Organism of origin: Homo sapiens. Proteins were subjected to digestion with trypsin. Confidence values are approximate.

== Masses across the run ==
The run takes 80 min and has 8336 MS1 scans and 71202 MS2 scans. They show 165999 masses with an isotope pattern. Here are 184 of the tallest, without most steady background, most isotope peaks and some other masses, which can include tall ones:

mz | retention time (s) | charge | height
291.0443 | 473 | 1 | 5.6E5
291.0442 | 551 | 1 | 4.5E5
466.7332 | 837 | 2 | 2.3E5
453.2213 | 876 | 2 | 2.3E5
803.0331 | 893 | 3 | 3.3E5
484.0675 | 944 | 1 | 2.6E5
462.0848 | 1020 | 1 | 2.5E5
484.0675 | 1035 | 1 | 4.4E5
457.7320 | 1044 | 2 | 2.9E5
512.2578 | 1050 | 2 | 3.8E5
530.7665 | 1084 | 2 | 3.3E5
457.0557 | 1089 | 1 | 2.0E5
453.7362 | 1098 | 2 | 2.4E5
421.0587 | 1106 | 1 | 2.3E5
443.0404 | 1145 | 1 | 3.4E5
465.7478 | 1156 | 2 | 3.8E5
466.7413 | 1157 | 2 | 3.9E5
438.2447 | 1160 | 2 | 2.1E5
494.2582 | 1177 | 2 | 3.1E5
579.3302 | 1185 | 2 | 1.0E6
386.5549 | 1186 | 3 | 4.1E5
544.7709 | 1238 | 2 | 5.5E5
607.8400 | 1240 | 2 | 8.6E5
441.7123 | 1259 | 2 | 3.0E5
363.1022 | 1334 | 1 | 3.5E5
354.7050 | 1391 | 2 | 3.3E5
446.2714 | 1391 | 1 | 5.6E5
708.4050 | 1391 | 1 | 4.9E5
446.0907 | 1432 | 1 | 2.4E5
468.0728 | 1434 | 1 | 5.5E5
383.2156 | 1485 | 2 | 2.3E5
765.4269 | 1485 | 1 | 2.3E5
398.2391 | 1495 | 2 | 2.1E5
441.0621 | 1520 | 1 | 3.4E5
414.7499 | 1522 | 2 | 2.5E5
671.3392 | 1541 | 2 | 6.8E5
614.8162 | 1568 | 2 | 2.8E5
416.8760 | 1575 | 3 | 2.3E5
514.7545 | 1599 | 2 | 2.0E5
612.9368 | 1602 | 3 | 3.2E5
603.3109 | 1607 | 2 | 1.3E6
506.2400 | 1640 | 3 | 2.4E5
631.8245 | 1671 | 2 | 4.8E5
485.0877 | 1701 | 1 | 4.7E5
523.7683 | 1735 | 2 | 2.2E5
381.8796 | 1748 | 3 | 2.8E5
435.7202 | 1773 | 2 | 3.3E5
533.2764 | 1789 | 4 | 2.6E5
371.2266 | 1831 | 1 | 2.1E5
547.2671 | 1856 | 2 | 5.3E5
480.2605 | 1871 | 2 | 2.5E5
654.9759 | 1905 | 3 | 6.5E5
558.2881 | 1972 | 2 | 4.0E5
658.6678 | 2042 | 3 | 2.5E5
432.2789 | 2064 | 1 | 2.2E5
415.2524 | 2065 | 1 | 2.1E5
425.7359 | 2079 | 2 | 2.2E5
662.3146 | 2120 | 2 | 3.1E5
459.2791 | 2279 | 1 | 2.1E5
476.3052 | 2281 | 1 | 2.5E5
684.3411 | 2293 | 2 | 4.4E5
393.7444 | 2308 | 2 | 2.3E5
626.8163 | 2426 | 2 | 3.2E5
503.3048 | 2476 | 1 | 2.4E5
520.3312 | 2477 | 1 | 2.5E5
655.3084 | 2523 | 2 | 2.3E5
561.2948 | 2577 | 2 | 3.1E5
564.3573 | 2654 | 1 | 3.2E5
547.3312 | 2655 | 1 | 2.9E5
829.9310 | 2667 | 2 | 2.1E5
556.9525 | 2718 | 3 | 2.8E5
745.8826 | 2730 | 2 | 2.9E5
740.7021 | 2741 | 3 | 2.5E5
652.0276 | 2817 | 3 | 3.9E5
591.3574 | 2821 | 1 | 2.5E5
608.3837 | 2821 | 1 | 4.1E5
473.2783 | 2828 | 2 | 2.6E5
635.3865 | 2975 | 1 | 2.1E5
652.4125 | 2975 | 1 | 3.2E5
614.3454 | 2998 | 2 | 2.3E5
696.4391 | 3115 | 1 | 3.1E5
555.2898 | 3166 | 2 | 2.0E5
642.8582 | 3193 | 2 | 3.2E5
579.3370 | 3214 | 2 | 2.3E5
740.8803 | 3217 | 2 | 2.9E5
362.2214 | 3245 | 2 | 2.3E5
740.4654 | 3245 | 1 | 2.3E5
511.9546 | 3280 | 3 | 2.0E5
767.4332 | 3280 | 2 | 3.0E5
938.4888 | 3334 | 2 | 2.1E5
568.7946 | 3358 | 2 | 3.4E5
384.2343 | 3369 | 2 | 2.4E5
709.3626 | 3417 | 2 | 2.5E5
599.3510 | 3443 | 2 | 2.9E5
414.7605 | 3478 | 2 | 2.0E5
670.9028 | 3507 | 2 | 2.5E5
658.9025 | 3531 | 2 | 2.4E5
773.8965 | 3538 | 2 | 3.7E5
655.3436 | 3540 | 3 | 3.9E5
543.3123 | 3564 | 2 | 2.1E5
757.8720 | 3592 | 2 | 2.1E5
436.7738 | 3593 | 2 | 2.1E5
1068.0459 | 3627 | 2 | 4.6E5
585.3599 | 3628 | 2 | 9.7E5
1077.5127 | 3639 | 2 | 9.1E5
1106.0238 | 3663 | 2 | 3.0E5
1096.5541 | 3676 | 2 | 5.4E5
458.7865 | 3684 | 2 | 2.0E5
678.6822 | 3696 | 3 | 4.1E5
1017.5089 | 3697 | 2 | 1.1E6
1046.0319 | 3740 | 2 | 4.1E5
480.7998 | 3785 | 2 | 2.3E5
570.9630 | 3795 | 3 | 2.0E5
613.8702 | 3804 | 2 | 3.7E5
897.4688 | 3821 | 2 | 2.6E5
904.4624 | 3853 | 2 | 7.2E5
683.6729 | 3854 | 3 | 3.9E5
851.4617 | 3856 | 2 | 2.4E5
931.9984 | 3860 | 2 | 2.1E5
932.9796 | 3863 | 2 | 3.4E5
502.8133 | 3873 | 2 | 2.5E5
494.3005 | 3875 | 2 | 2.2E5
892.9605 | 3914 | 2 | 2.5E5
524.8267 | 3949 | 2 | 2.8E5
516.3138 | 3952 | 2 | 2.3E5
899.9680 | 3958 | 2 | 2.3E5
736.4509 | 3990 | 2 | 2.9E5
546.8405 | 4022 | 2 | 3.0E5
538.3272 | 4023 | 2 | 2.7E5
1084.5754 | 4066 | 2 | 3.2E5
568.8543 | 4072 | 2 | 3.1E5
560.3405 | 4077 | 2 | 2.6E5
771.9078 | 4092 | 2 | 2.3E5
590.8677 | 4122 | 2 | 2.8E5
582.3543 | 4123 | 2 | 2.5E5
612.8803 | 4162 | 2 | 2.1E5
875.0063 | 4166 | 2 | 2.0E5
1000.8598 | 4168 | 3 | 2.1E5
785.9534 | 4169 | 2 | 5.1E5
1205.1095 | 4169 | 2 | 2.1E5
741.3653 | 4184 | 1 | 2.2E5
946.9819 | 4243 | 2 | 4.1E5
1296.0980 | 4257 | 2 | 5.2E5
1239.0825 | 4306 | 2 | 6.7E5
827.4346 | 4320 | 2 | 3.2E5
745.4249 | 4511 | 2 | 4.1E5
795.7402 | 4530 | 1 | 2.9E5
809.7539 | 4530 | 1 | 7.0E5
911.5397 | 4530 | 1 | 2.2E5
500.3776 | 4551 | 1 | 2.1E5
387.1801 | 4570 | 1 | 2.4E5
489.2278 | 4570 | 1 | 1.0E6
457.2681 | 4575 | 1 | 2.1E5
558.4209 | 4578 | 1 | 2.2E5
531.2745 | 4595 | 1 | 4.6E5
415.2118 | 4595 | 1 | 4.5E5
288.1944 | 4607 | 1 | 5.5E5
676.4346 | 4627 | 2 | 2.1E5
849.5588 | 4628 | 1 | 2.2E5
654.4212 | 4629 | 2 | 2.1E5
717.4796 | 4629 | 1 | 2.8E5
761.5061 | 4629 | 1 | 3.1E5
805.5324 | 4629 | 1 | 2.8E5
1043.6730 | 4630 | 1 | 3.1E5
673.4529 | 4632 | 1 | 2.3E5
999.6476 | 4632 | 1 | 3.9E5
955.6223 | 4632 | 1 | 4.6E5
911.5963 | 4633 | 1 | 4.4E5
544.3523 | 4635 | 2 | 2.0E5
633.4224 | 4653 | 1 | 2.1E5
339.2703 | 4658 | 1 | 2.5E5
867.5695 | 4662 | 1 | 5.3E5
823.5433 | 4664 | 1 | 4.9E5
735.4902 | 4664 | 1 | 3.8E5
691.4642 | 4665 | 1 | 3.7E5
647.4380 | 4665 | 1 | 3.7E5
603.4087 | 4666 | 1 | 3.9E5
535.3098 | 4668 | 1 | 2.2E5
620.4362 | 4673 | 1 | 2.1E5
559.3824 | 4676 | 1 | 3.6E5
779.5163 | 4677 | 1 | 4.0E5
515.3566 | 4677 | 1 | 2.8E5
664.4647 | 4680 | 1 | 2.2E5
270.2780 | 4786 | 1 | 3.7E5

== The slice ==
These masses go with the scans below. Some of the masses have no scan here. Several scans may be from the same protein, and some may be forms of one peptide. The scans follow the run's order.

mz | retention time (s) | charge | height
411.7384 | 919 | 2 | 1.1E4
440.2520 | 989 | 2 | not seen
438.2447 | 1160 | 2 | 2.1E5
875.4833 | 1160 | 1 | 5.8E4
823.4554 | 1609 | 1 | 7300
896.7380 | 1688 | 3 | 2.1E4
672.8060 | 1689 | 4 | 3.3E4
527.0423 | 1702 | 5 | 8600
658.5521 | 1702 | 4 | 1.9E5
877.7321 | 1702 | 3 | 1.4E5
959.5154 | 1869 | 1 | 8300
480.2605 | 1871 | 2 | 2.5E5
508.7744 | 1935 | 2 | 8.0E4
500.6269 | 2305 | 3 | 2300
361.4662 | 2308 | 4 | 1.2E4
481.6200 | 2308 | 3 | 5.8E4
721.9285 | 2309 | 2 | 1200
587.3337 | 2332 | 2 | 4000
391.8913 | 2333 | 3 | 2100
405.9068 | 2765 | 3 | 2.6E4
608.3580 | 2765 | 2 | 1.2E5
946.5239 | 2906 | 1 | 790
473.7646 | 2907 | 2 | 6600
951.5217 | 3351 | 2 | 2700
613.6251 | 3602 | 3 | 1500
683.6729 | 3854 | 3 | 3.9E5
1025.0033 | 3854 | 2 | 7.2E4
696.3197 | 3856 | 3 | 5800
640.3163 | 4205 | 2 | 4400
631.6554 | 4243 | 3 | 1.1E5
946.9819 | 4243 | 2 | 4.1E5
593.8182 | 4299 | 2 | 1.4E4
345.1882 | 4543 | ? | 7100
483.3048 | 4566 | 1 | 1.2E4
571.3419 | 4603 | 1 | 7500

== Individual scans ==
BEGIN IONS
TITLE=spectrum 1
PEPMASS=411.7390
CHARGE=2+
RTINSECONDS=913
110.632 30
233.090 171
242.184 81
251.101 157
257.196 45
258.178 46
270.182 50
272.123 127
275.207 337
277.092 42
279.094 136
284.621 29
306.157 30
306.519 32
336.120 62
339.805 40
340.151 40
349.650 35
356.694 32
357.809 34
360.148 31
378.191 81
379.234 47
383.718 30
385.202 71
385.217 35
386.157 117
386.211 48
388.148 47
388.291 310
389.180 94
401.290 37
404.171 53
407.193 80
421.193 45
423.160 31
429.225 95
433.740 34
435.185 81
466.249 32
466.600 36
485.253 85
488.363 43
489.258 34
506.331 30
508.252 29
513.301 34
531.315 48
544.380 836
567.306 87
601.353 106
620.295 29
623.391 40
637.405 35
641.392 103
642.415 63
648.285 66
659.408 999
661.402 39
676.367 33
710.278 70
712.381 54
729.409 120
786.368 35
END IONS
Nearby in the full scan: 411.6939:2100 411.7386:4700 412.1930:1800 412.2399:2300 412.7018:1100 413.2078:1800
Peptide: YDGVIKK
Confidence: high, 99%
Fragment annotation: 275.207 y(2), 388.291 y(3), 544.380 y(5), 659.408 y(6), 279.094 b(2), 336.120 b(3), 435.185 b(4), 676.367 b(6), 257.196 y(2)-H2O, 258.178 y(2)-NH3, 641.392 y(6)-H2O, 251.101 a(2), 407.193 a(4), 242.184 IK internal, 270.182 GVI internal, 272.123 DGV internal

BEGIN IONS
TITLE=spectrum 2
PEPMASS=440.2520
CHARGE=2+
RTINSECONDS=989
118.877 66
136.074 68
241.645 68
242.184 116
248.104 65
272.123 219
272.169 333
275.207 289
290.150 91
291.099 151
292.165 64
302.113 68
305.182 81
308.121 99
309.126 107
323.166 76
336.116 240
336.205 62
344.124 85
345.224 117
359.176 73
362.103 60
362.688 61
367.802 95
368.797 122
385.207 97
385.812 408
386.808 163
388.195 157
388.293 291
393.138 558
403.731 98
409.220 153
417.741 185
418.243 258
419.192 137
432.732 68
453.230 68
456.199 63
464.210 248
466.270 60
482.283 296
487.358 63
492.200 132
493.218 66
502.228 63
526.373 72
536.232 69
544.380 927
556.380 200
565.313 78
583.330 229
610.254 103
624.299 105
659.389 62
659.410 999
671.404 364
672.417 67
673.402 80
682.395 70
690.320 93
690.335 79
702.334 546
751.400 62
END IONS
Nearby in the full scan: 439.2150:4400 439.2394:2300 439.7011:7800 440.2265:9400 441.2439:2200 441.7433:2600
Relative to scan 1, the neutral mass is about 57.03 Da heavier. Recurring here: that scan's y(2), y(3), y(5) and y(6). Shifted by that mass: that scan's b(2) to 336.116, b(3) to 393.138, b(4) to 492.200.
Peptide: [Carbamidomethyl]-YDGVIKK
Confidence: fairly high, 90%
Fragment annotation: 275.207 y(2), 388.293 y(3), 487.358 y(4), 544.380 y(5), 659.410 y(6), 336.116 b(2), 393.138 b(3), 492.200 b(4), 308.121 a(2), 464.210 a(4), 272.123 DGV internal, 385.207 DGVI internal, 136.074 imm(Y)

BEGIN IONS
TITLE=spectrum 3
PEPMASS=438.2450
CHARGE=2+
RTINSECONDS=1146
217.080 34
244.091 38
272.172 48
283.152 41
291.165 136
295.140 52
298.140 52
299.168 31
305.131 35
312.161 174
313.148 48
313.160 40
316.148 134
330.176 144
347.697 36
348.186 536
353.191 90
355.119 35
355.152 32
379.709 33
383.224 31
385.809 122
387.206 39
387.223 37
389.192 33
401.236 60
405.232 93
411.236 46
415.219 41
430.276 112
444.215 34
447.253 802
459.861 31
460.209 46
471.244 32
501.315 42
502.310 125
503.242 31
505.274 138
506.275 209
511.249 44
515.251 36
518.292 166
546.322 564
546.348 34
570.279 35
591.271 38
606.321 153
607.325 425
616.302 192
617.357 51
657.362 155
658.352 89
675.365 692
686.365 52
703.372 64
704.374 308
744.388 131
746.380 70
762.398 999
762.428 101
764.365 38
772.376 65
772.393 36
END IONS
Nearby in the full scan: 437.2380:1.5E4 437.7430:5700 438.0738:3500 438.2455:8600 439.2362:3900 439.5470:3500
Peptide: LSEVVGSGK
Confidence: high, 99%
Fragment annotation: 291.165 y(3), 348.186 y(4), 447.253 y(5), 546.322 y(6), 675.365 y(7), 762.398 y(8), 330.176 y(4)-H2O, 744.388 y(8)-H2O, 217.080 SE internal, 298.140 SEV-H2O internal, 316.148 SEV internal, 415.219 SEVV internal

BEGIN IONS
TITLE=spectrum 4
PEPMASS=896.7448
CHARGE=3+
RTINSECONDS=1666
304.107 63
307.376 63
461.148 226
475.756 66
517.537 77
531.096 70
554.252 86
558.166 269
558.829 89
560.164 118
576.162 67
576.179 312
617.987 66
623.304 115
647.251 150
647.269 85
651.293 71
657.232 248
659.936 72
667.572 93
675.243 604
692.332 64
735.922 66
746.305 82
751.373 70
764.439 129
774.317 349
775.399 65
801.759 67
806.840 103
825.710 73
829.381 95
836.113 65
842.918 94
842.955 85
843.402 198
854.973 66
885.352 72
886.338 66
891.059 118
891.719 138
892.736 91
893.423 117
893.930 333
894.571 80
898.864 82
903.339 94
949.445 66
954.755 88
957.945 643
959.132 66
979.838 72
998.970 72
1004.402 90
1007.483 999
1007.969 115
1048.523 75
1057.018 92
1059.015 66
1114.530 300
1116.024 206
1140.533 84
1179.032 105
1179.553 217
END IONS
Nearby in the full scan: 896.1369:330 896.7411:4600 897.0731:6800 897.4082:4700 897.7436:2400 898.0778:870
Peptide: DSEEDVVETPAVSH[Carbamidomethyl]DEHTHQEIK
Confidence: very low, 10%
Next best: DSEEDVVETPAVSHDEHTH[Carbamidomethyl]QEIK (very low, 10%); DSEEDVVETPAVSHDEH[Carbamidomethyl]THQEIK (very low, 10%); anything else (medium, 70%)
The doubt is over which residue is modified.
Fragment annotation under the best match: 842.918 y(14) 2+, 893.423 y(15) 2+, 957.945 y(16) 2+, 1007.483 y(17) 2+, 1057.018 y(18) 2+, 1114.530 y(19) 2+, 1179.032 y(20) 2+, 829.381 y(21) 3+, 461.148 b(4), 576.179 b(5), 675.243 b(6), 774.317 b(7), 1004.402 b(9), 898.864 b(16) 2+, 949.445 y(16)-NH3 2+, 998.970 y(17)-NH3 2+, 1048.523 y(18)-NH3 2+, 558.166 b(5)-H2O, 657.232 b(6)-H2O, 885.352 b(8)-H2O, 647.251 a(6), 891.059 p-NH3 3+

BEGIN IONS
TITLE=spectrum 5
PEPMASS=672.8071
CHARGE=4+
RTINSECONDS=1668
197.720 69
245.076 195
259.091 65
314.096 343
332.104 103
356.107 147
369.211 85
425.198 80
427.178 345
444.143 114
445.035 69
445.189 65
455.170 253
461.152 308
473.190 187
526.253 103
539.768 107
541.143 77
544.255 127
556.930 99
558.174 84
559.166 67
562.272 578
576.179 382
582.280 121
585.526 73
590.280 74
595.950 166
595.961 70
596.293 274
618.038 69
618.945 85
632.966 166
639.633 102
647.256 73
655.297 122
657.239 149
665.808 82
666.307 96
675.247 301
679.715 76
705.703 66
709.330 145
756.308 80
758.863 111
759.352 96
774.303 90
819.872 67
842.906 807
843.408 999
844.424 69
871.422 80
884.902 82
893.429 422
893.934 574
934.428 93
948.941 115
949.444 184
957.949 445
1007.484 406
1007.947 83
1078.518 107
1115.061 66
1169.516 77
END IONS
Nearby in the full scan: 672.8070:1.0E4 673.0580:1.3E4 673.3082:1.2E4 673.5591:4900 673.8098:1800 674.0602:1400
Peptide: DSEEDVVETPAVSHDEHTH[Carbamidomethyl]QEIK
Confidence: very low, 30%
Next best: DSEEDVVETPAVSHDEH[Carbamidomethyl]THQEIK (very low, 30%); DSEEDVVETPAVSHDEHTHQE[Carbamidomethyl]IK (very low, 5%); anything else (very low, 35%)
The doubt is over which residue is modified.
Fragment annotation under the best match: 1078.518 y(8), 539.768 y(8) 2+, 665.808 y(10) 2+, 709.330 y(11) 2+, 758.863 y(12) 2+, 842.906 y(14) 2+, 562.272 y(14) 3+, 893.429 y(15) 2+, 595.950 y(15) 3+, 957.949 y(16) 2+, 1007.484 y(17) 2+, 461.152 b(4), 576.179 b(5), 675.247 b(6), 948.941 y(16)-H2O 2+, 949.444 y(16)-NH3 2+, 314.096 b(3)-H2O, 657.239 b(6)-H2O, 756.308 b(7)-H2O, 647.256 a(6), 245.076 ED internal, 259.091 EE internal, 369.211 TPAV internal, 473.190 EEDV internal, 666.307 y(10) 2+ isotope, 843.408 y(14) 2+ isotope, 893.934 y(15) 2+ isotope

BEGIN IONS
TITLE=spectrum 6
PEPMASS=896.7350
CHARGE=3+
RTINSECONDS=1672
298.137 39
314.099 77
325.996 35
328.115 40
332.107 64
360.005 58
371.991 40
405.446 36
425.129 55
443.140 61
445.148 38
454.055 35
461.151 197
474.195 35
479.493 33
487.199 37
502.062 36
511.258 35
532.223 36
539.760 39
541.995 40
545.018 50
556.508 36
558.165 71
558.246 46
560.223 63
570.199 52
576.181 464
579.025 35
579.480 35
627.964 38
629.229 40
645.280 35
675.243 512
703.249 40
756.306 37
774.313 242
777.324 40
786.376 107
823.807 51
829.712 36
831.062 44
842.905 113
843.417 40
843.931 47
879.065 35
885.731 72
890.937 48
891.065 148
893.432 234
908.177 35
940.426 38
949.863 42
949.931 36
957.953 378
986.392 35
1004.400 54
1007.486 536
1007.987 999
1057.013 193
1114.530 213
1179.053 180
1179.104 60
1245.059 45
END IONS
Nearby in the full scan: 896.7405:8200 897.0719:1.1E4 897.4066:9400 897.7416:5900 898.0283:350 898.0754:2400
Peptide: DSEEDVVETPAVSH[Carbamidomethyl]DEHTHQEIK
Confidence: very low, 15%
Next best: DSEEDVVETPAVSHDEHTH[Carbamidomethyl]QEIK (very low, 10%); DSEEDVVETPAVSHDEH[Carbamidomethyl]THQEIK (very low, 10%); anything else (medium, 65%)
The doubt is over which residue is modified.
Fragment annotation under the best match: 511.258 y(8) 2+, 842.905 y(14) 2+, 893.432 y(15) 2+, 957.953 y(16) 2+, 1007.486 y(17) 2+, 1057.013 y(18) 2+, 1114.530 y(19) 2+, 1179.053 y(20) 2+, 786.376 y(20) 3+, 332.107 b(3), 461.151 b(4), 576.181 b(5), 675.243 b(6), 774.313 b(7), 1004.400 b(9), 314.099 b(3)-H2O, 443.140 b(4)-H2O, 558.165 b(5)-H2O, 756.306 b(7)-H2O, 986.392 b(9)-H2O, 891.065 p-NH3 3+, 1007.987 y(17) 2+ isotope

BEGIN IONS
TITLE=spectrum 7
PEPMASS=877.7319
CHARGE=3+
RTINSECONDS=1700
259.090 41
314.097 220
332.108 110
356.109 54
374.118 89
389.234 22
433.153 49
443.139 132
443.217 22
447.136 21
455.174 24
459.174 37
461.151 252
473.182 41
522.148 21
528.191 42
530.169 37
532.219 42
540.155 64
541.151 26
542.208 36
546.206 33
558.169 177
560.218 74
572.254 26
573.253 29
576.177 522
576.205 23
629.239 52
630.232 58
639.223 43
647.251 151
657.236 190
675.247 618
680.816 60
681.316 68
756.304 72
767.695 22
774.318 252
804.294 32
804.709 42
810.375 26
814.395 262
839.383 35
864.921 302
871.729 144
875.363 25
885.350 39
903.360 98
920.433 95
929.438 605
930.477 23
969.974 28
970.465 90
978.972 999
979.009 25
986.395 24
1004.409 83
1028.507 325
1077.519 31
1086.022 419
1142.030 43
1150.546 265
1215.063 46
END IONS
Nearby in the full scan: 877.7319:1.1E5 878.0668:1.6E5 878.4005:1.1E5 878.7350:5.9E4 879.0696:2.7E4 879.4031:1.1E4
Peptide: DSEEDVVETPAVSHDEHTHQEIK
Confidence: fairly high, 90%
Fragment annotation: 389.234 y(3), 680.816 y(11) 2+, 814.395 y(14) 2+, 864.921 y(15) 2+, 929.438 y(16) 2+, 978.972 y(17) 2+, 1028.507 y(18) 2+, 1086.022 y(19) 2+, 1150.546 y(20) 2+, 1215.063 y(21) 2+, 810.375 y(21) 3+, 332.108 b(3), 461.151 b(4), 576.177 b(5), 675.247 b(6), 774.318 b(7), 903.360 b(8), 1004.409 b(9), 920.433 y(16)-H2O 2+, 969.974 y(17)-H2O 2+, 970.465 y(17)-NH3 2+, 1077.519 y(19)-NH3 2+, 1142.030 y(20)-NH3 2+, 314.097 b(3)-H2O, 443.139 b(4)-H2O, 558.169 b(5)-H2O, 657.236 b(6)-H2O, 756.304 b(7)-H2O, 885.350 b(8)-H2O, 986.395 b(9)-H2O, 433.153 a(4), 647.251 a(6), 875.363 a(8), 871.729 p-H2O 3+, 259.090 EE internal, 356.109 EED-H2O internal, 374.118 EED internal, 443.217 EDVV internal, 681.316 y(11) 2+ isotope

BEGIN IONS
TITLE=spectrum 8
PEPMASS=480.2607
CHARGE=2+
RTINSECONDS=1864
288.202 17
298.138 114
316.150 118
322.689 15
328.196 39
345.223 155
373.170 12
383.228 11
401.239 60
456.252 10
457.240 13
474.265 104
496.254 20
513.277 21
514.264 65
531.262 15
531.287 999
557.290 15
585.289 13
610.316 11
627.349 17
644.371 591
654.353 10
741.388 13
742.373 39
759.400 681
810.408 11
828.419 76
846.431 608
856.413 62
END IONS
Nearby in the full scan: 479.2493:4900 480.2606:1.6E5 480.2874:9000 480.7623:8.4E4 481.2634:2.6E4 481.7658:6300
Peptide: LSDIGEGIR
Confidence: high, 99%
Fragment annotation: 288.202 y(2), 345.223 y(3), 474.265 y(4), 531.287 y(5), 644.371 y(6), 322.689 y(6) 2+, 759.400 y(7), 846.431 y(8), 316.150 b(3), 328.196 y(3)-NH3, 456.252 y(4)-H2O, 457.240 y(4)-NH3, 513.277 y(5)-H2O, 514.264 y(5)-NH3, 627.349 y(6)-NH3, 741.388 y(7)-H2O, 742.373 y(7)-NH3, 828.419 y(8)-H2O, 298.138 b(3)-H2O, 373.170 SDIG internal

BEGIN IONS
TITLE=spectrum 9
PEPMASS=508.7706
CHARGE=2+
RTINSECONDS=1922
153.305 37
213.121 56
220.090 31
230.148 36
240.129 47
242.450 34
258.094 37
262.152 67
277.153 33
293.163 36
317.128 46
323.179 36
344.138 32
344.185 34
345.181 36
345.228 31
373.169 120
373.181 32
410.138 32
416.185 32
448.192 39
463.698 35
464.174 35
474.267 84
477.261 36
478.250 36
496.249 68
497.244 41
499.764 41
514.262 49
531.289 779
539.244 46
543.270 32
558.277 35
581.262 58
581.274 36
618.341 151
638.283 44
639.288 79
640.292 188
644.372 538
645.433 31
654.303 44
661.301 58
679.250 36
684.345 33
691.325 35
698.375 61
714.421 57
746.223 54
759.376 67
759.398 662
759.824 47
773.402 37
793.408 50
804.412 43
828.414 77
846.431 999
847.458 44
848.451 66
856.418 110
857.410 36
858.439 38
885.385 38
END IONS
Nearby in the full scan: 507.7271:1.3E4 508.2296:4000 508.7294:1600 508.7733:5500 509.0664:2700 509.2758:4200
Peptide: no peptide assigned

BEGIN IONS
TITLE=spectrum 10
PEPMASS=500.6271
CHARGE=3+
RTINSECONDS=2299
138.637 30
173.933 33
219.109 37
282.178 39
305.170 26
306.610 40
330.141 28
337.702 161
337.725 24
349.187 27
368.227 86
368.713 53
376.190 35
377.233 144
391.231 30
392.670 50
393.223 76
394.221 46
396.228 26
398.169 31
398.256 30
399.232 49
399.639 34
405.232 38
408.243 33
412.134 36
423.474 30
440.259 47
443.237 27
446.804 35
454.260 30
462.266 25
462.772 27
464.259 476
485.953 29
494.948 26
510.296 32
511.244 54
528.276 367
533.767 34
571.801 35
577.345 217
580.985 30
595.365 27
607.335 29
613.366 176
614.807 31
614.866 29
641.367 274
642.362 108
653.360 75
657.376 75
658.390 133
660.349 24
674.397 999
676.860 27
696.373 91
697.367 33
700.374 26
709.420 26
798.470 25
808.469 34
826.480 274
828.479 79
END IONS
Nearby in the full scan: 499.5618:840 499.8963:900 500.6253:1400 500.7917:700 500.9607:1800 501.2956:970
Peptide: LREELK[Carbamidomethyl]PIAFAR
Confidence: fairly high, 90%
Fragment annotation: 393.223 y(3), 464.259 y(4), 577.345 y(5), 674.397 y(6), 337.702 y(6) 2+, 399.232 b(3), 528.276 b(4), 641.367 b(5), 826.480 b(6), 462.266 b(7) 2+, 657.376 y(6)-NH3, 607.335 y(10)-NH3 2+, 511.244 b(4)-NH3, 808.469 b(6)-H2O, 405.232 b(6)-NH3 2+, 510.296 b(8)-NH3 2+, 613.366 a(5), 494.948 p-NH3 3+, 282.178 PIA internal, 462.772 b(7) 2+ isotope

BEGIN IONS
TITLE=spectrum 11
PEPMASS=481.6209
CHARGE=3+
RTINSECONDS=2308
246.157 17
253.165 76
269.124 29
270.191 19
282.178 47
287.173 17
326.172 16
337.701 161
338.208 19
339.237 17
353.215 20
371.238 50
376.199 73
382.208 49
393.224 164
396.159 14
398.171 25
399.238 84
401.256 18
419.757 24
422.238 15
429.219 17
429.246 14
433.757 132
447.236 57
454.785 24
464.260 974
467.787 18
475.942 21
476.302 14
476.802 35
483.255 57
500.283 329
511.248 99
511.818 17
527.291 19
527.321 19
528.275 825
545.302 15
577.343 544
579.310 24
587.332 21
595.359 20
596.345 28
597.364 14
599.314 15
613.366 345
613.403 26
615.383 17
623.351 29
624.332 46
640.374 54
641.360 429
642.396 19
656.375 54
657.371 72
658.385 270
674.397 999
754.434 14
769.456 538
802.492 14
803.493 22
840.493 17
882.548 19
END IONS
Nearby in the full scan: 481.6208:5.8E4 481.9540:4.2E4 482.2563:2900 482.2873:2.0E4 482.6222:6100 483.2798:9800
Compared with scan 10, the neutral mass is about 57.02 Da lighter. Recurring here: that scan's b(3), b(4), b(5), y(3), y(4), y(5), y(6) and y(6) 2+. Shifted by that mass, divided by the ion's charge: that scan's b(6) to 769.456, b(7) 2+ to 433.757.
Peptide: LREELKPIAFAR
Confidence: high, 99%
Fragment annotation: 246.157 y(2), 393.224 y(3), 464.260 y(4), 577.343 y(5), 674.397 y(6), 337.701 y(6) 2+, 802.492 y(7), 587.332 y(10) 2+, 270.191 b(2), 399.238 b(3), 528.275 b(4), 641.360 b(5), 769.456 b(6), 433.757 b(7) 2+, 376.199 y(3)-NH3, 447.236 y(4)-NH3, 657.371 y(6)-NH3, 656.375 y(11)-H2O 2+, 253.165 b(2)-NH3, 382.208 b(3)-NH3, 511.248 b(4)-NH3, 623.351 b(5)-H2O, 624.332 b(5)-NH3, 371.238 a(3), 500.283 a(4), 613.366 a(5), 475.942 p-NH3 3+, 282.178 PIA internal, 339.237 LKP internal, 429.246 PIAF internal

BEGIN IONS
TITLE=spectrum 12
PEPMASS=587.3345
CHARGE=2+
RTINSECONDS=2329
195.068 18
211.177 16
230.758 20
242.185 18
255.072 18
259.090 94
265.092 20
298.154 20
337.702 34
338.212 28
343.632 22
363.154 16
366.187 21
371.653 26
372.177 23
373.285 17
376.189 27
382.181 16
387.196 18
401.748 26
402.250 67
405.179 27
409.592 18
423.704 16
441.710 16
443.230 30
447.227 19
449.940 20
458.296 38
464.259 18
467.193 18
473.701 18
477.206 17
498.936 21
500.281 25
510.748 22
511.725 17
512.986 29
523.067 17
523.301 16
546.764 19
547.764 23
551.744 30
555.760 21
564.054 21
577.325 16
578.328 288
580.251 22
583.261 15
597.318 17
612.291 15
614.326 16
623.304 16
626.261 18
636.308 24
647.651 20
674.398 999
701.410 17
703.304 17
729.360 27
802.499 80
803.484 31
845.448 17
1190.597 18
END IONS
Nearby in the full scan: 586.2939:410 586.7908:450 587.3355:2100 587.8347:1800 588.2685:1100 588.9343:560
Compared with scan 11, this peptide measures about 269.19 Da lighter. Recurring here: scan 11's y(4), y(6), y(6) 2+ and y(7). Moved by the same mass: that scan's b(4) to 259.090 (b(2) here), b(5) to 372.177 (b(3) here), b(6) to 500.281 (b(4) here).
Peptide: EELKPIAFAR
Confidence: high, 98%
Fragment annotation: 464.259 y(4), 674.398 y(6), 337.702 y(6) 2+, 802.499 y(7), 401.748 y(7) 2+, 458.296 y(8) 2+, 259.090 b(2), 372.177 b(3), 500.281 b(4), 597.318 b(5), 447.227 y(4)-NH3, 578.328 p-H2O 2+, 242.185 LK internal

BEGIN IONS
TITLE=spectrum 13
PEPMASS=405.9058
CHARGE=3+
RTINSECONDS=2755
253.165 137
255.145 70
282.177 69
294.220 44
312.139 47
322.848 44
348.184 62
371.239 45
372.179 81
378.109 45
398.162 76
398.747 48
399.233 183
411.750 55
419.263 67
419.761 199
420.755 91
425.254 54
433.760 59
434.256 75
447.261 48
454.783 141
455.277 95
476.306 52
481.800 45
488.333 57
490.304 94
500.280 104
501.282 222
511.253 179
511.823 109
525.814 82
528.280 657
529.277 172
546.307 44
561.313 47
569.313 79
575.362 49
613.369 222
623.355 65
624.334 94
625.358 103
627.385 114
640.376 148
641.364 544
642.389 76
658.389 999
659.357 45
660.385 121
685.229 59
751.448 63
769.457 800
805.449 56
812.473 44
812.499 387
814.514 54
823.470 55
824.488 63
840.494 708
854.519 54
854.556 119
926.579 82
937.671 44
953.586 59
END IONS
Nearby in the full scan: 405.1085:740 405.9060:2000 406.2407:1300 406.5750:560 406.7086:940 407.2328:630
Compared with scan 11, this peptide measures about 227.15 Da lighter. Shared peaks include scan 11's b(3), b(4), b(5), b(6) and b(7) 2+. Moved by the same mass: that scan's y(6) to 447.261 (y(4) here).
Peptide: LREELKPIAF
Confidence: high, 99%
Fragment annotation: 447.261 y(4), 575.362 y(5), 399.233 b(3), 528.280 b(4), 641.364 b(5), 769.457 b(6), 433.760 b(7) 2+, 490.304 b(8) 2+, 525.814 b(9) 2+, 253.165 b(2)-NH3, 511.253 b(4)-NH3, 623.355 b(5)-H2O, 624.334 b(5)-NH3, 751.448 b(6)-H2O, 371.239 a(3), 613.369 a(5), 372.179 EEL internal

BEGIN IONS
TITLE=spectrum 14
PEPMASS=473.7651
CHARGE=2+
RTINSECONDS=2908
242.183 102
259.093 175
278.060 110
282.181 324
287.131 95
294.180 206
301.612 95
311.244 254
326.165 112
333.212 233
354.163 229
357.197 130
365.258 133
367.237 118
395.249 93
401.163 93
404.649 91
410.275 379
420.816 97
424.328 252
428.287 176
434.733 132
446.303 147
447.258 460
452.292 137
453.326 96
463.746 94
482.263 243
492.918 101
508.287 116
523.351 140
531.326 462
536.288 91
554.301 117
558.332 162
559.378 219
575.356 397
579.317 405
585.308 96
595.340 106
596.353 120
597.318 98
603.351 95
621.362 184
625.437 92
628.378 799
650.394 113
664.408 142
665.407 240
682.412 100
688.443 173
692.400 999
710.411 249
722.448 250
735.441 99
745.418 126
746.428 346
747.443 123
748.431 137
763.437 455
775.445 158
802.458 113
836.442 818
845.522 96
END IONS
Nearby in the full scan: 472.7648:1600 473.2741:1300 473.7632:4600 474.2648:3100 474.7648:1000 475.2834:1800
Compared with scan 12, this peptide measures about 227.14 Da lighter. The peaks in common include scan 12's b(2) and b(5). Shifted by that mass: scan 12's y(6) to 447.258 (y(4) here), y(7) to 575.356 (y(5) here).
Peptide: EELKPIAF
Confidence: high, 99%
Fragment annotation: 447.258 y(4), 575.356 y(5), 688.443 y(6), 259.093 b(2), 597.318 b(5), 710.411 b(6), 558.332 y(5)-NH3, 354.163 b(3)-H2O, 482.263 b(4)-H2O, 579.317 b(5)-H2O, 692.400 b(6)-H2O, 763.437 b(7)-H2O, 682.412 a(6), 282.181 PIA internal, 410.275 KPIA internal

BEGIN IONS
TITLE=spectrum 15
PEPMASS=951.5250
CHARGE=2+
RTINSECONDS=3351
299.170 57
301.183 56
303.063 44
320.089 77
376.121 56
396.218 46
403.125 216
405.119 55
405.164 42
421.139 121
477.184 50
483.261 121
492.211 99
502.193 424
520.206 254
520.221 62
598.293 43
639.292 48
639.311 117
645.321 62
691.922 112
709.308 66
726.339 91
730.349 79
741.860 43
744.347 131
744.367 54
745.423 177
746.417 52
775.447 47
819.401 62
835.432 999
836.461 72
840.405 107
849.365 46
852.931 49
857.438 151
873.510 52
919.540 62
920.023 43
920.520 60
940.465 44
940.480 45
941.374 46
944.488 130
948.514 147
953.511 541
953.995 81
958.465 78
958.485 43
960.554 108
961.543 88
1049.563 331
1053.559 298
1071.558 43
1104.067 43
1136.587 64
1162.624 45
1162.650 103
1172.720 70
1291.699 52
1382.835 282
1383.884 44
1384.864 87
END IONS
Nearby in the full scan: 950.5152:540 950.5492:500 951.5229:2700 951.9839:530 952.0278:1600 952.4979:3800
Peptide: [Carbamidomethyl]-DM[Oxidation]TVPILVSKPPVFTGK
Confidence: low, 40%
Next best: anything else (low, 60%)
Fragment annotation: 745.423 y(7), 873.510 y(8), 960.554 y(9), 1172.720 y(11), 1382.835 y(13), 691.922 y(13) 2+, 320.089 b(2), 421.139 b(3), 520.206 b(4), 730.349 b(6), 403.125 b(3)-H2O, 502.193 b(4)-H2O, 492.211 a(4)

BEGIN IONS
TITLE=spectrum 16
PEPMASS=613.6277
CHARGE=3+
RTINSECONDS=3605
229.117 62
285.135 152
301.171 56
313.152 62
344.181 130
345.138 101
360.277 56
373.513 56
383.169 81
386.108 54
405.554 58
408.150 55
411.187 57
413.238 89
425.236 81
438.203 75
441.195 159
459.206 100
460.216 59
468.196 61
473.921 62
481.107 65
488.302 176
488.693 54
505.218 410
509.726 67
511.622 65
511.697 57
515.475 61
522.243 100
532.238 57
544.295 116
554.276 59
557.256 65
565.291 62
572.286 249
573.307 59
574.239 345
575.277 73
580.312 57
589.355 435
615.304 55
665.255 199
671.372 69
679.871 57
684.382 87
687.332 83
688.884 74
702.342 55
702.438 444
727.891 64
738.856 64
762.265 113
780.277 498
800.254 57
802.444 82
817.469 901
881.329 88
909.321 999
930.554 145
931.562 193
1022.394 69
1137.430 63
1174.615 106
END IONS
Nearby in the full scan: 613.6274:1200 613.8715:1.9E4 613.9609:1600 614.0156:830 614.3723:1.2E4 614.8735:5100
Peptide: HFGYC[Carbamidomethyl]DEIDLTELVK
Confidence: high, 99%
Fragment annotation: 488.302 y(4), 589.355 y(5), 702.438 y(6), 817.469 y(7), 930.554 y(8), 1174.615 y(10), 285.135 b(2), 505.218 b(4), 665.255 b(5), 780.277 b(6), 909.321 b(7), 1022.394 b(8), 511.697 b(8) 2+, 1137.430 b(9), 762.265 b(6)-H2O, 881.329 a(7), 229.117 ID internal, 344.181 LTE internal, 459.206 DLTE internal

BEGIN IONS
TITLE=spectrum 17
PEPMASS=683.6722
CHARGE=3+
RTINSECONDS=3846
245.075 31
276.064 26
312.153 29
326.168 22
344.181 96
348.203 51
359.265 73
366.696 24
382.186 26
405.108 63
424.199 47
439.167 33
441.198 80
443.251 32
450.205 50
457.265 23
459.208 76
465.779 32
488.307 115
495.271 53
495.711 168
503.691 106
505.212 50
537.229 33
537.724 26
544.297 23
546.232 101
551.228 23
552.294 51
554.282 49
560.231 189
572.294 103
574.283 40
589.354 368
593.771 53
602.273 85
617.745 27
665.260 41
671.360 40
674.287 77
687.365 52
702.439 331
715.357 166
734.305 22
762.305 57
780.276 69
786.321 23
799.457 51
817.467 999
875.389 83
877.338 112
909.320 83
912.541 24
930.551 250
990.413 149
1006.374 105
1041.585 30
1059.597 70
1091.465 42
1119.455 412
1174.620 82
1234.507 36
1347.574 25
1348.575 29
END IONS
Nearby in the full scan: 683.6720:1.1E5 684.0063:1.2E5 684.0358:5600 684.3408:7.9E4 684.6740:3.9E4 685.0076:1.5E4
Relative to scan 16, this peptide measures about 210.13 Da heavier. Recurring here: scan 16's y(4), y(5), y(6), y(7), y(8) and y(10). Shifted by that mass: that scan's b(2) to 495.271 (b(4) here), b(4) to 715.357 (b(6) here), b(5) to 875.389 (b(7) here), b(6) to 990.413 (b(8) here), b(7) to 1119.455 (b(9) here).
Peptide: IPHFGYC[Carbamidomethyl]DEIDLTELVK
Confidence: high, 99%
Fragment annotation: 359.265 y(3), 488.307 y(4), 589.354 y(5), 702.439 y(6), 817.467 y(7), 930.551 y(8), 465.779 y(8) 2+, 1059.597 y(9), 1174.620 y(10), 348.203 b(3), 495.271 b(4), 552.294 b(5), 715.357 b(6), 875.389 b(7), 990.413 b(8), 495.711 b(8) 2+, 1119.455 b(9), 560.231 b(9) 2+, 1347.574 b(11), 674.287 b(11) 2+, 799.457 y(7)-H2O, 912.541 y(8)-H2O, 457.265 y(8)-NH3 2+, 1041.585 y(9)-H2O, 551.228 b(9)-H2O 2+, 687.365 a(6), 1091.465 a(9), 245.075 DE internal, 276.064 C[Carbamidomethyl]D internal, 344.181 LTE internal, 382.186 PHF internal, 405.108 C[Carbamidomethyl]DE internal, 443.251 IDLT internal, 459.208 DLTE internal, 602.273 PHFGY internal, 762.305 PHFGYC[Carbamidomethyl] internal, 1348.575 b(11) isotope

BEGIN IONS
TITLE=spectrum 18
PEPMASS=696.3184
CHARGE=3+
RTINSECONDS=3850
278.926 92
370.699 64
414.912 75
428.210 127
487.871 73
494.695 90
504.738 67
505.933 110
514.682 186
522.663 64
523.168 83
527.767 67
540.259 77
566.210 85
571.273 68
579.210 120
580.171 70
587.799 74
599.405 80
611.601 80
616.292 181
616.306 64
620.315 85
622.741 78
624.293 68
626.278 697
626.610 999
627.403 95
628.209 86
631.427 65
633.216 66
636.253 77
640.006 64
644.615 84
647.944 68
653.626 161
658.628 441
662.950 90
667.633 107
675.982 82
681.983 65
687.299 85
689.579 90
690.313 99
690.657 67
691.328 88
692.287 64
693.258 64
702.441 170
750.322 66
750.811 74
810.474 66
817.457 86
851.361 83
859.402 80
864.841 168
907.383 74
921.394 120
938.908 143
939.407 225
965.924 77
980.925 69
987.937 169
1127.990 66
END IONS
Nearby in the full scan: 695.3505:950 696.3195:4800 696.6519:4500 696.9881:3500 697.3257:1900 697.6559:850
Peptide: IPHFGYC[Carbamidomethyl]DEIDLTELVK, carrying a calcium ion in place of two protons (+37.947 Da) at an undetermined site
Confidence: low, 40%
Next best: anything else (low, 60%)
Fragment annotation: 702.441 y(6), 817.457 y(7), 938.908 y(15) 2+, 658.628 y(16) 3+, 514.682 b(8) 2+, 579.210 b(9) 2+, 693.258 b(11) 2+, 864.841 b(14) 2+, 921.394 b(15) 2+, 690.313 p-H2O 3+, 690.657 p-NH3 3+, 939.407 y(15) 2+ isotope

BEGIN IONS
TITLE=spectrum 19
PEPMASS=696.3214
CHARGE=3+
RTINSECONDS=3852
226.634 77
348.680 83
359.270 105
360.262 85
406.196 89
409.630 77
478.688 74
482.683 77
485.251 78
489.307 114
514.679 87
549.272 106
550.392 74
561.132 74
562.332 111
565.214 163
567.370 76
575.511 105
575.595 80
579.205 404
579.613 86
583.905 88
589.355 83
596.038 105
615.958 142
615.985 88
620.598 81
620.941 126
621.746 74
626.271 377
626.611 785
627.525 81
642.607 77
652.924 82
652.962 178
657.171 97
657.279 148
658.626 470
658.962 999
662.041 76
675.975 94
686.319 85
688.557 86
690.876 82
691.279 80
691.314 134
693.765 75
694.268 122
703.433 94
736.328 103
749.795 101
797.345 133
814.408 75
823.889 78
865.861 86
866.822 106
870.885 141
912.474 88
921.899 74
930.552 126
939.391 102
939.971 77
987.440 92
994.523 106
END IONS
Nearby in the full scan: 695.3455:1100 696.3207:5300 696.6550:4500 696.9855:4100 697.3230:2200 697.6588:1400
Peptide: IPHFGYC[Carbamidomethyl]DEIDLTELVK + a calcium ion in place of two protons (+37.947 Da) (site open)
Confidence: very low, 30%
Next best: anything else (medium, 70%)
Fragment annotation: 359.270 y(3), 589.355 y(5), 930.552 y(8), 549.272 y(9) 2+, 626.271 y(15) 3+, 987.440 y(16) 2+, 658.626 y(16) 3+, 579.205 b(9) 2+, 749.795 b(12) 2+, 626.611 y(15) 3+ isotope, 658.962 y(16) 3+ isotope

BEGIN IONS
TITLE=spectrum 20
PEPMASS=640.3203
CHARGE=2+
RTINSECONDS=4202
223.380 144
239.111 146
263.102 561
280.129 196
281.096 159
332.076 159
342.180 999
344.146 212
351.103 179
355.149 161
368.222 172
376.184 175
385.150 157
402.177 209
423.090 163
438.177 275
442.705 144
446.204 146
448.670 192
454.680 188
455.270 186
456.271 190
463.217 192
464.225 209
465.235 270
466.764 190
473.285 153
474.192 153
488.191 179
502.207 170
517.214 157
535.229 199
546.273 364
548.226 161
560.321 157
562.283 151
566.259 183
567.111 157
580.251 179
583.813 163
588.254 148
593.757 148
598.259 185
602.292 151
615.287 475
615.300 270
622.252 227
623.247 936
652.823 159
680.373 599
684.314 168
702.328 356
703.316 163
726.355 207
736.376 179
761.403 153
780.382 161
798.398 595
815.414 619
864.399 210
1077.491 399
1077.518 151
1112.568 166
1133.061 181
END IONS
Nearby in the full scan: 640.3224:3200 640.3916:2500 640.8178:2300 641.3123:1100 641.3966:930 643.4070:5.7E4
Peptide: NVQIC[Carbamidomethyl]SIFDIA
Confidence: high, 99%
Fragment annotation: 465.235 y(4), 342.180 b(3), 455.270 b(4), 615.287 b(5), 702.328 b(6), 815.414 b(7), 1077.491 b(9), 560.321 y(5)-H2O, 598.259 b(5)-NH3, 684.314 b(6)-H2O, 798.398 b(7)-NH3

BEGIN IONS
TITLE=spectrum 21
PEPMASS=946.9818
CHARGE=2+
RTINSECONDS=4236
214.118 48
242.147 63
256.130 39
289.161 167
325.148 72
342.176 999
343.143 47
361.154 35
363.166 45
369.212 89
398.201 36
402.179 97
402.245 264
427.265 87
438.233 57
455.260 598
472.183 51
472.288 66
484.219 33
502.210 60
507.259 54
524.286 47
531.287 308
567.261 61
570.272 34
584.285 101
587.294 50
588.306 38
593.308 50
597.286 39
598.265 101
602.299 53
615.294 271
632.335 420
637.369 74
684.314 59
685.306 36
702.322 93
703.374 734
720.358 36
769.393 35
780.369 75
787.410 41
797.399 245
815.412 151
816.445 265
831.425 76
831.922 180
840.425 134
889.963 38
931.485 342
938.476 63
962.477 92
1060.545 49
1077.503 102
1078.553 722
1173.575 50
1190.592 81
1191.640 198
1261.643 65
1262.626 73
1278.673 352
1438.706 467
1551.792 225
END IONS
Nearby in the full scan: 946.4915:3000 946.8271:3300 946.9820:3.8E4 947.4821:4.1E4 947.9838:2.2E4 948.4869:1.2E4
Against scan 20, the neutral mass is about 613.32 Da heavier. The peaks in common include that scan's b(3), b(4), b(5), b(6), b(7) and b(9). Shifted by that mass: that scan's y(4) to 1078.553 (y(9) here).
Peptide: NVQIC[Carbamidomethyl]SIFDIATELNR
Confidence: high, 99%
Fragment annotation: 289.161 y(2), 402.245 y(3), 531.287 y(4), 632.335 y(5), 703.374 y(6), 816.445 y(7), 931.485 y(8), 1078.553 y(9), 1191.640 y(10), 1278.673 y(11), 1438.706 y(12), 1551.792 y(13), 840.425 y(14) 2+, 889.963 y(15) 2+, 214.118 b(2), 342.176 b(3), 455.260 b(4), 615.294 b(5), 702.322 b(6), 815.412 b(7), 962.477 b(8), 1077.503 b(9), 1190.592 b(10), 1261.643 b(11), 1060.545 y(9)-H2O, 831.425 y(14)-H2O 2+, 831.922 y(14)-NH3 2+, 325.148 b(3)-NH3, 438.233 b(4)-NH3, 597.286 b(5)-H2O, 598.265 b(5)-NH3, 684.314 b(6)-H2O, 685.306 b(6)-NH3, 797.399 b(7)-H2O, 1173.575 b(10)-NH3, 427.265 a(4), 587.294 a(5), 787.410 a(7), 938.476 p-NH3 2+, 343.143 IC[Carbamidomethyl]S-H2O internal, 361.154 IC[Carbamidomethyl]S internal, 402.179 QIC[Carbamidomethyl] internal

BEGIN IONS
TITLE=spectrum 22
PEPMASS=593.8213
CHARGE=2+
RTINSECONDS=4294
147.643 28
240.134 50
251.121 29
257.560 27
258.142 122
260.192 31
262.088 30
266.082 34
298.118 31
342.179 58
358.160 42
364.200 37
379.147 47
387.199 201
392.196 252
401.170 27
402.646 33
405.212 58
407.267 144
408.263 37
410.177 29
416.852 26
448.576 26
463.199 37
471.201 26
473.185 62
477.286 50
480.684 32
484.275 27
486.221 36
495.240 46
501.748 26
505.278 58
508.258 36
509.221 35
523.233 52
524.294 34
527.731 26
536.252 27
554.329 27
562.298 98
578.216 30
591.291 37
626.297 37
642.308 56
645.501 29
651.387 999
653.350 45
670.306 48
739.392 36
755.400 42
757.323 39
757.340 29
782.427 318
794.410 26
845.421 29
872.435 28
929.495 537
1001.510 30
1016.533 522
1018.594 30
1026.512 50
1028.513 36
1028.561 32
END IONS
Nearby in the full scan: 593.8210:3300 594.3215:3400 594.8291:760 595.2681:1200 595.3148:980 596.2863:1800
Peptide: [Carbamidomethyl]-LSFMPFFLK
Confidence: medium, 80%
Next best: anything else (very low, 20%)
Fragment annotation: 407.267 y(3), 554.329 y(4), 651.387 y(5), 782.427 y(6), 929.495 y(7), 1016.533 y(8), 258.142 b(2), 405.212 b(3), 536.252 b(4), 240.134 b(2)-H2O, 387.199 b(3)-H2O, 508.258 a(4), 392.196 PFF internal, 463.199 SFMP internal, 505.278 PFFL internal

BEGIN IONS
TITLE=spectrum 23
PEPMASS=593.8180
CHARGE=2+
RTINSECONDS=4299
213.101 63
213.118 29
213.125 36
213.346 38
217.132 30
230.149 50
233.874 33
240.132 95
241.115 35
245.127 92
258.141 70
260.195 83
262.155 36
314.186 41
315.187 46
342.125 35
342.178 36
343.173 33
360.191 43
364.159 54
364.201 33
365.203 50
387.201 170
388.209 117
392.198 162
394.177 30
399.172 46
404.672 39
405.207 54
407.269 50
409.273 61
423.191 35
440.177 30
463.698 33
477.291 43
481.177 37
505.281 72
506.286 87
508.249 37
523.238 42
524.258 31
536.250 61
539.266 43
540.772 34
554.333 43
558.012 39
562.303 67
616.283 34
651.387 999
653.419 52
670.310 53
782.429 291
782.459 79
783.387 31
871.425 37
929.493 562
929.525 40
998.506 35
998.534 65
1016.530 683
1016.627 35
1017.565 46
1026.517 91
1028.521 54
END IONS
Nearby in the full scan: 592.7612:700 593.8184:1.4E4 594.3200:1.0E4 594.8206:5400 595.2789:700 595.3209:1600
Peptide: [Carbamidomethyl]-LSFMPFFLK
Confidence: fairly high, 85%
Next best: anything else (very low, 15%)
Fragment annotation: 260.195 y(2), 407.269 y(3), 554.333 y(4), 651.387 y(5), 782.429 y(6), 929.493 y(7), 1016.530 y(8), 258.141 b(2), 405.207 b(3), 536.250 b(4), 998.506 y(8)-H2O, 240.132 b(2)-H2O, 387.201 b(3)-H2O, 230.149 a(2), 217.132 PF-CO internal, 245.127 PF internal, 392.198 PFF internal, 505.281 PFFL internal, 523.238 FMPF internal

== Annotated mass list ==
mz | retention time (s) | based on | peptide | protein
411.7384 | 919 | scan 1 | YDGVIKK | DBT
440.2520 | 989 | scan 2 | [Carbamidomethyl]-YDGVIKK | DBT
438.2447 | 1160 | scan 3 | LSEVVGSGK | DBT
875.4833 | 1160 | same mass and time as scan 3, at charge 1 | LSEVVGSGK | DBT
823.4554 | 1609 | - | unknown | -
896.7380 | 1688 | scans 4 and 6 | DSEEDVVETPAVSH[Carbamidomethyl]DEHTHQEIK (only a guess) | DBT, if the peptide is right
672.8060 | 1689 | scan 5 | DSEEDVVETPAVSHDEHTH[Carbamidomethyl]QEIK (only a guess) | DBT, if the peptide is right
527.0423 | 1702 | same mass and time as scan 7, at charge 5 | DSEEDVVETPAVSHDEHTHQEIK | DBT
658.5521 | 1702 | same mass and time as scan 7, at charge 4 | DSEEDVVETPAVSHDEHTHQEIK | DBT
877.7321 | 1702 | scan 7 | DSEEDVVETPAVSHDEHTHQEIK | DBT
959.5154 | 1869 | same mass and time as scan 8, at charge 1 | LSDIGEGIR | DBT
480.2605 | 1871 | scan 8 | LSDIGEGIR | DBT
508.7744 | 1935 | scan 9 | unknown | -
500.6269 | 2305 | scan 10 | LREELK[Carbamidomethyl]PIAFAR | DBT
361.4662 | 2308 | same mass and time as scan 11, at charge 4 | LREELKPIAFAR | DBT
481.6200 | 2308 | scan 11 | LREELKPIAFAR | DBT
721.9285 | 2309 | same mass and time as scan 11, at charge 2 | LREELKPIAFAR | DBT
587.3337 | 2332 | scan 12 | EELKPIAFAR | DBT
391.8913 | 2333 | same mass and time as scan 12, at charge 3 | EELKPIAFAR | DBT
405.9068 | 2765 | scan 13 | LREELKPIAF | DBT
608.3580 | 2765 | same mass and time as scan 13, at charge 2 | LREELKPIAF | DBT
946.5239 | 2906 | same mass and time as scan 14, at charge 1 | EELKPIAF | DBT
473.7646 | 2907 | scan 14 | EELKPIAF | DBT
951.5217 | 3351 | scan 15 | [Carbamidomethyl]-DM[Oxidation]TVPILVSKPPVFTGK (only a guess) | DBT, if the peptide is right
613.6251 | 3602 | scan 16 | HFGYC[Carbamidomethyl]DEIDLTELVK | DBT
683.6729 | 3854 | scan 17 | IPHFGYC[Carbamidomethyl]DEIDLTELVK | DBT
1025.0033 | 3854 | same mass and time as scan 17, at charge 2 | IPHFGYC[Carbamidomethyl]DEIDLTELVK | DBT
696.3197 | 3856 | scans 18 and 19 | IPHFGYC[Carbamidomethyl]DEIDLTELVK, carrying a calcium ion in place of two protons (+37.947 Da) at an undetermined site (only a guess) | DBT, if the peptide is right
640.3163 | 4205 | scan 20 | NVQIC[Carbamidomethyl]SIFDIA | DBT
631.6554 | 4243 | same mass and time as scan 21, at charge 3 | NVQIC[Carbamidomethyl]SIFDIATELNR | DBT
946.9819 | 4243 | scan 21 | NVQIC[Carbamidomethyl]SIFDIATELNR | DBT
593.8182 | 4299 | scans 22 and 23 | [Carbamidomethyl]-LSFMPFFLK | DBT
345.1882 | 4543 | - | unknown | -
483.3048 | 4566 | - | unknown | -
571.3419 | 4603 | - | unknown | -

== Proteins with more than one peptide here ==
- Scans 1, 2, 3, 7, 8, 10, 11, 12, 13, 14, 16, 17, 20, 21 and 23: 13 peptides of Lipoamide acyltransferase component of branched-chain alpha-keto acid dehydrogenase complex, mitochondrial (DBT, P11182). These scans cover residues 69-77, 114-120, 145-167, 188-196, 273-301, 305-313 and 361-376 of its 482 residues. Scans 4, 5, 6, 15, 18, 19 and 22 may belong here too.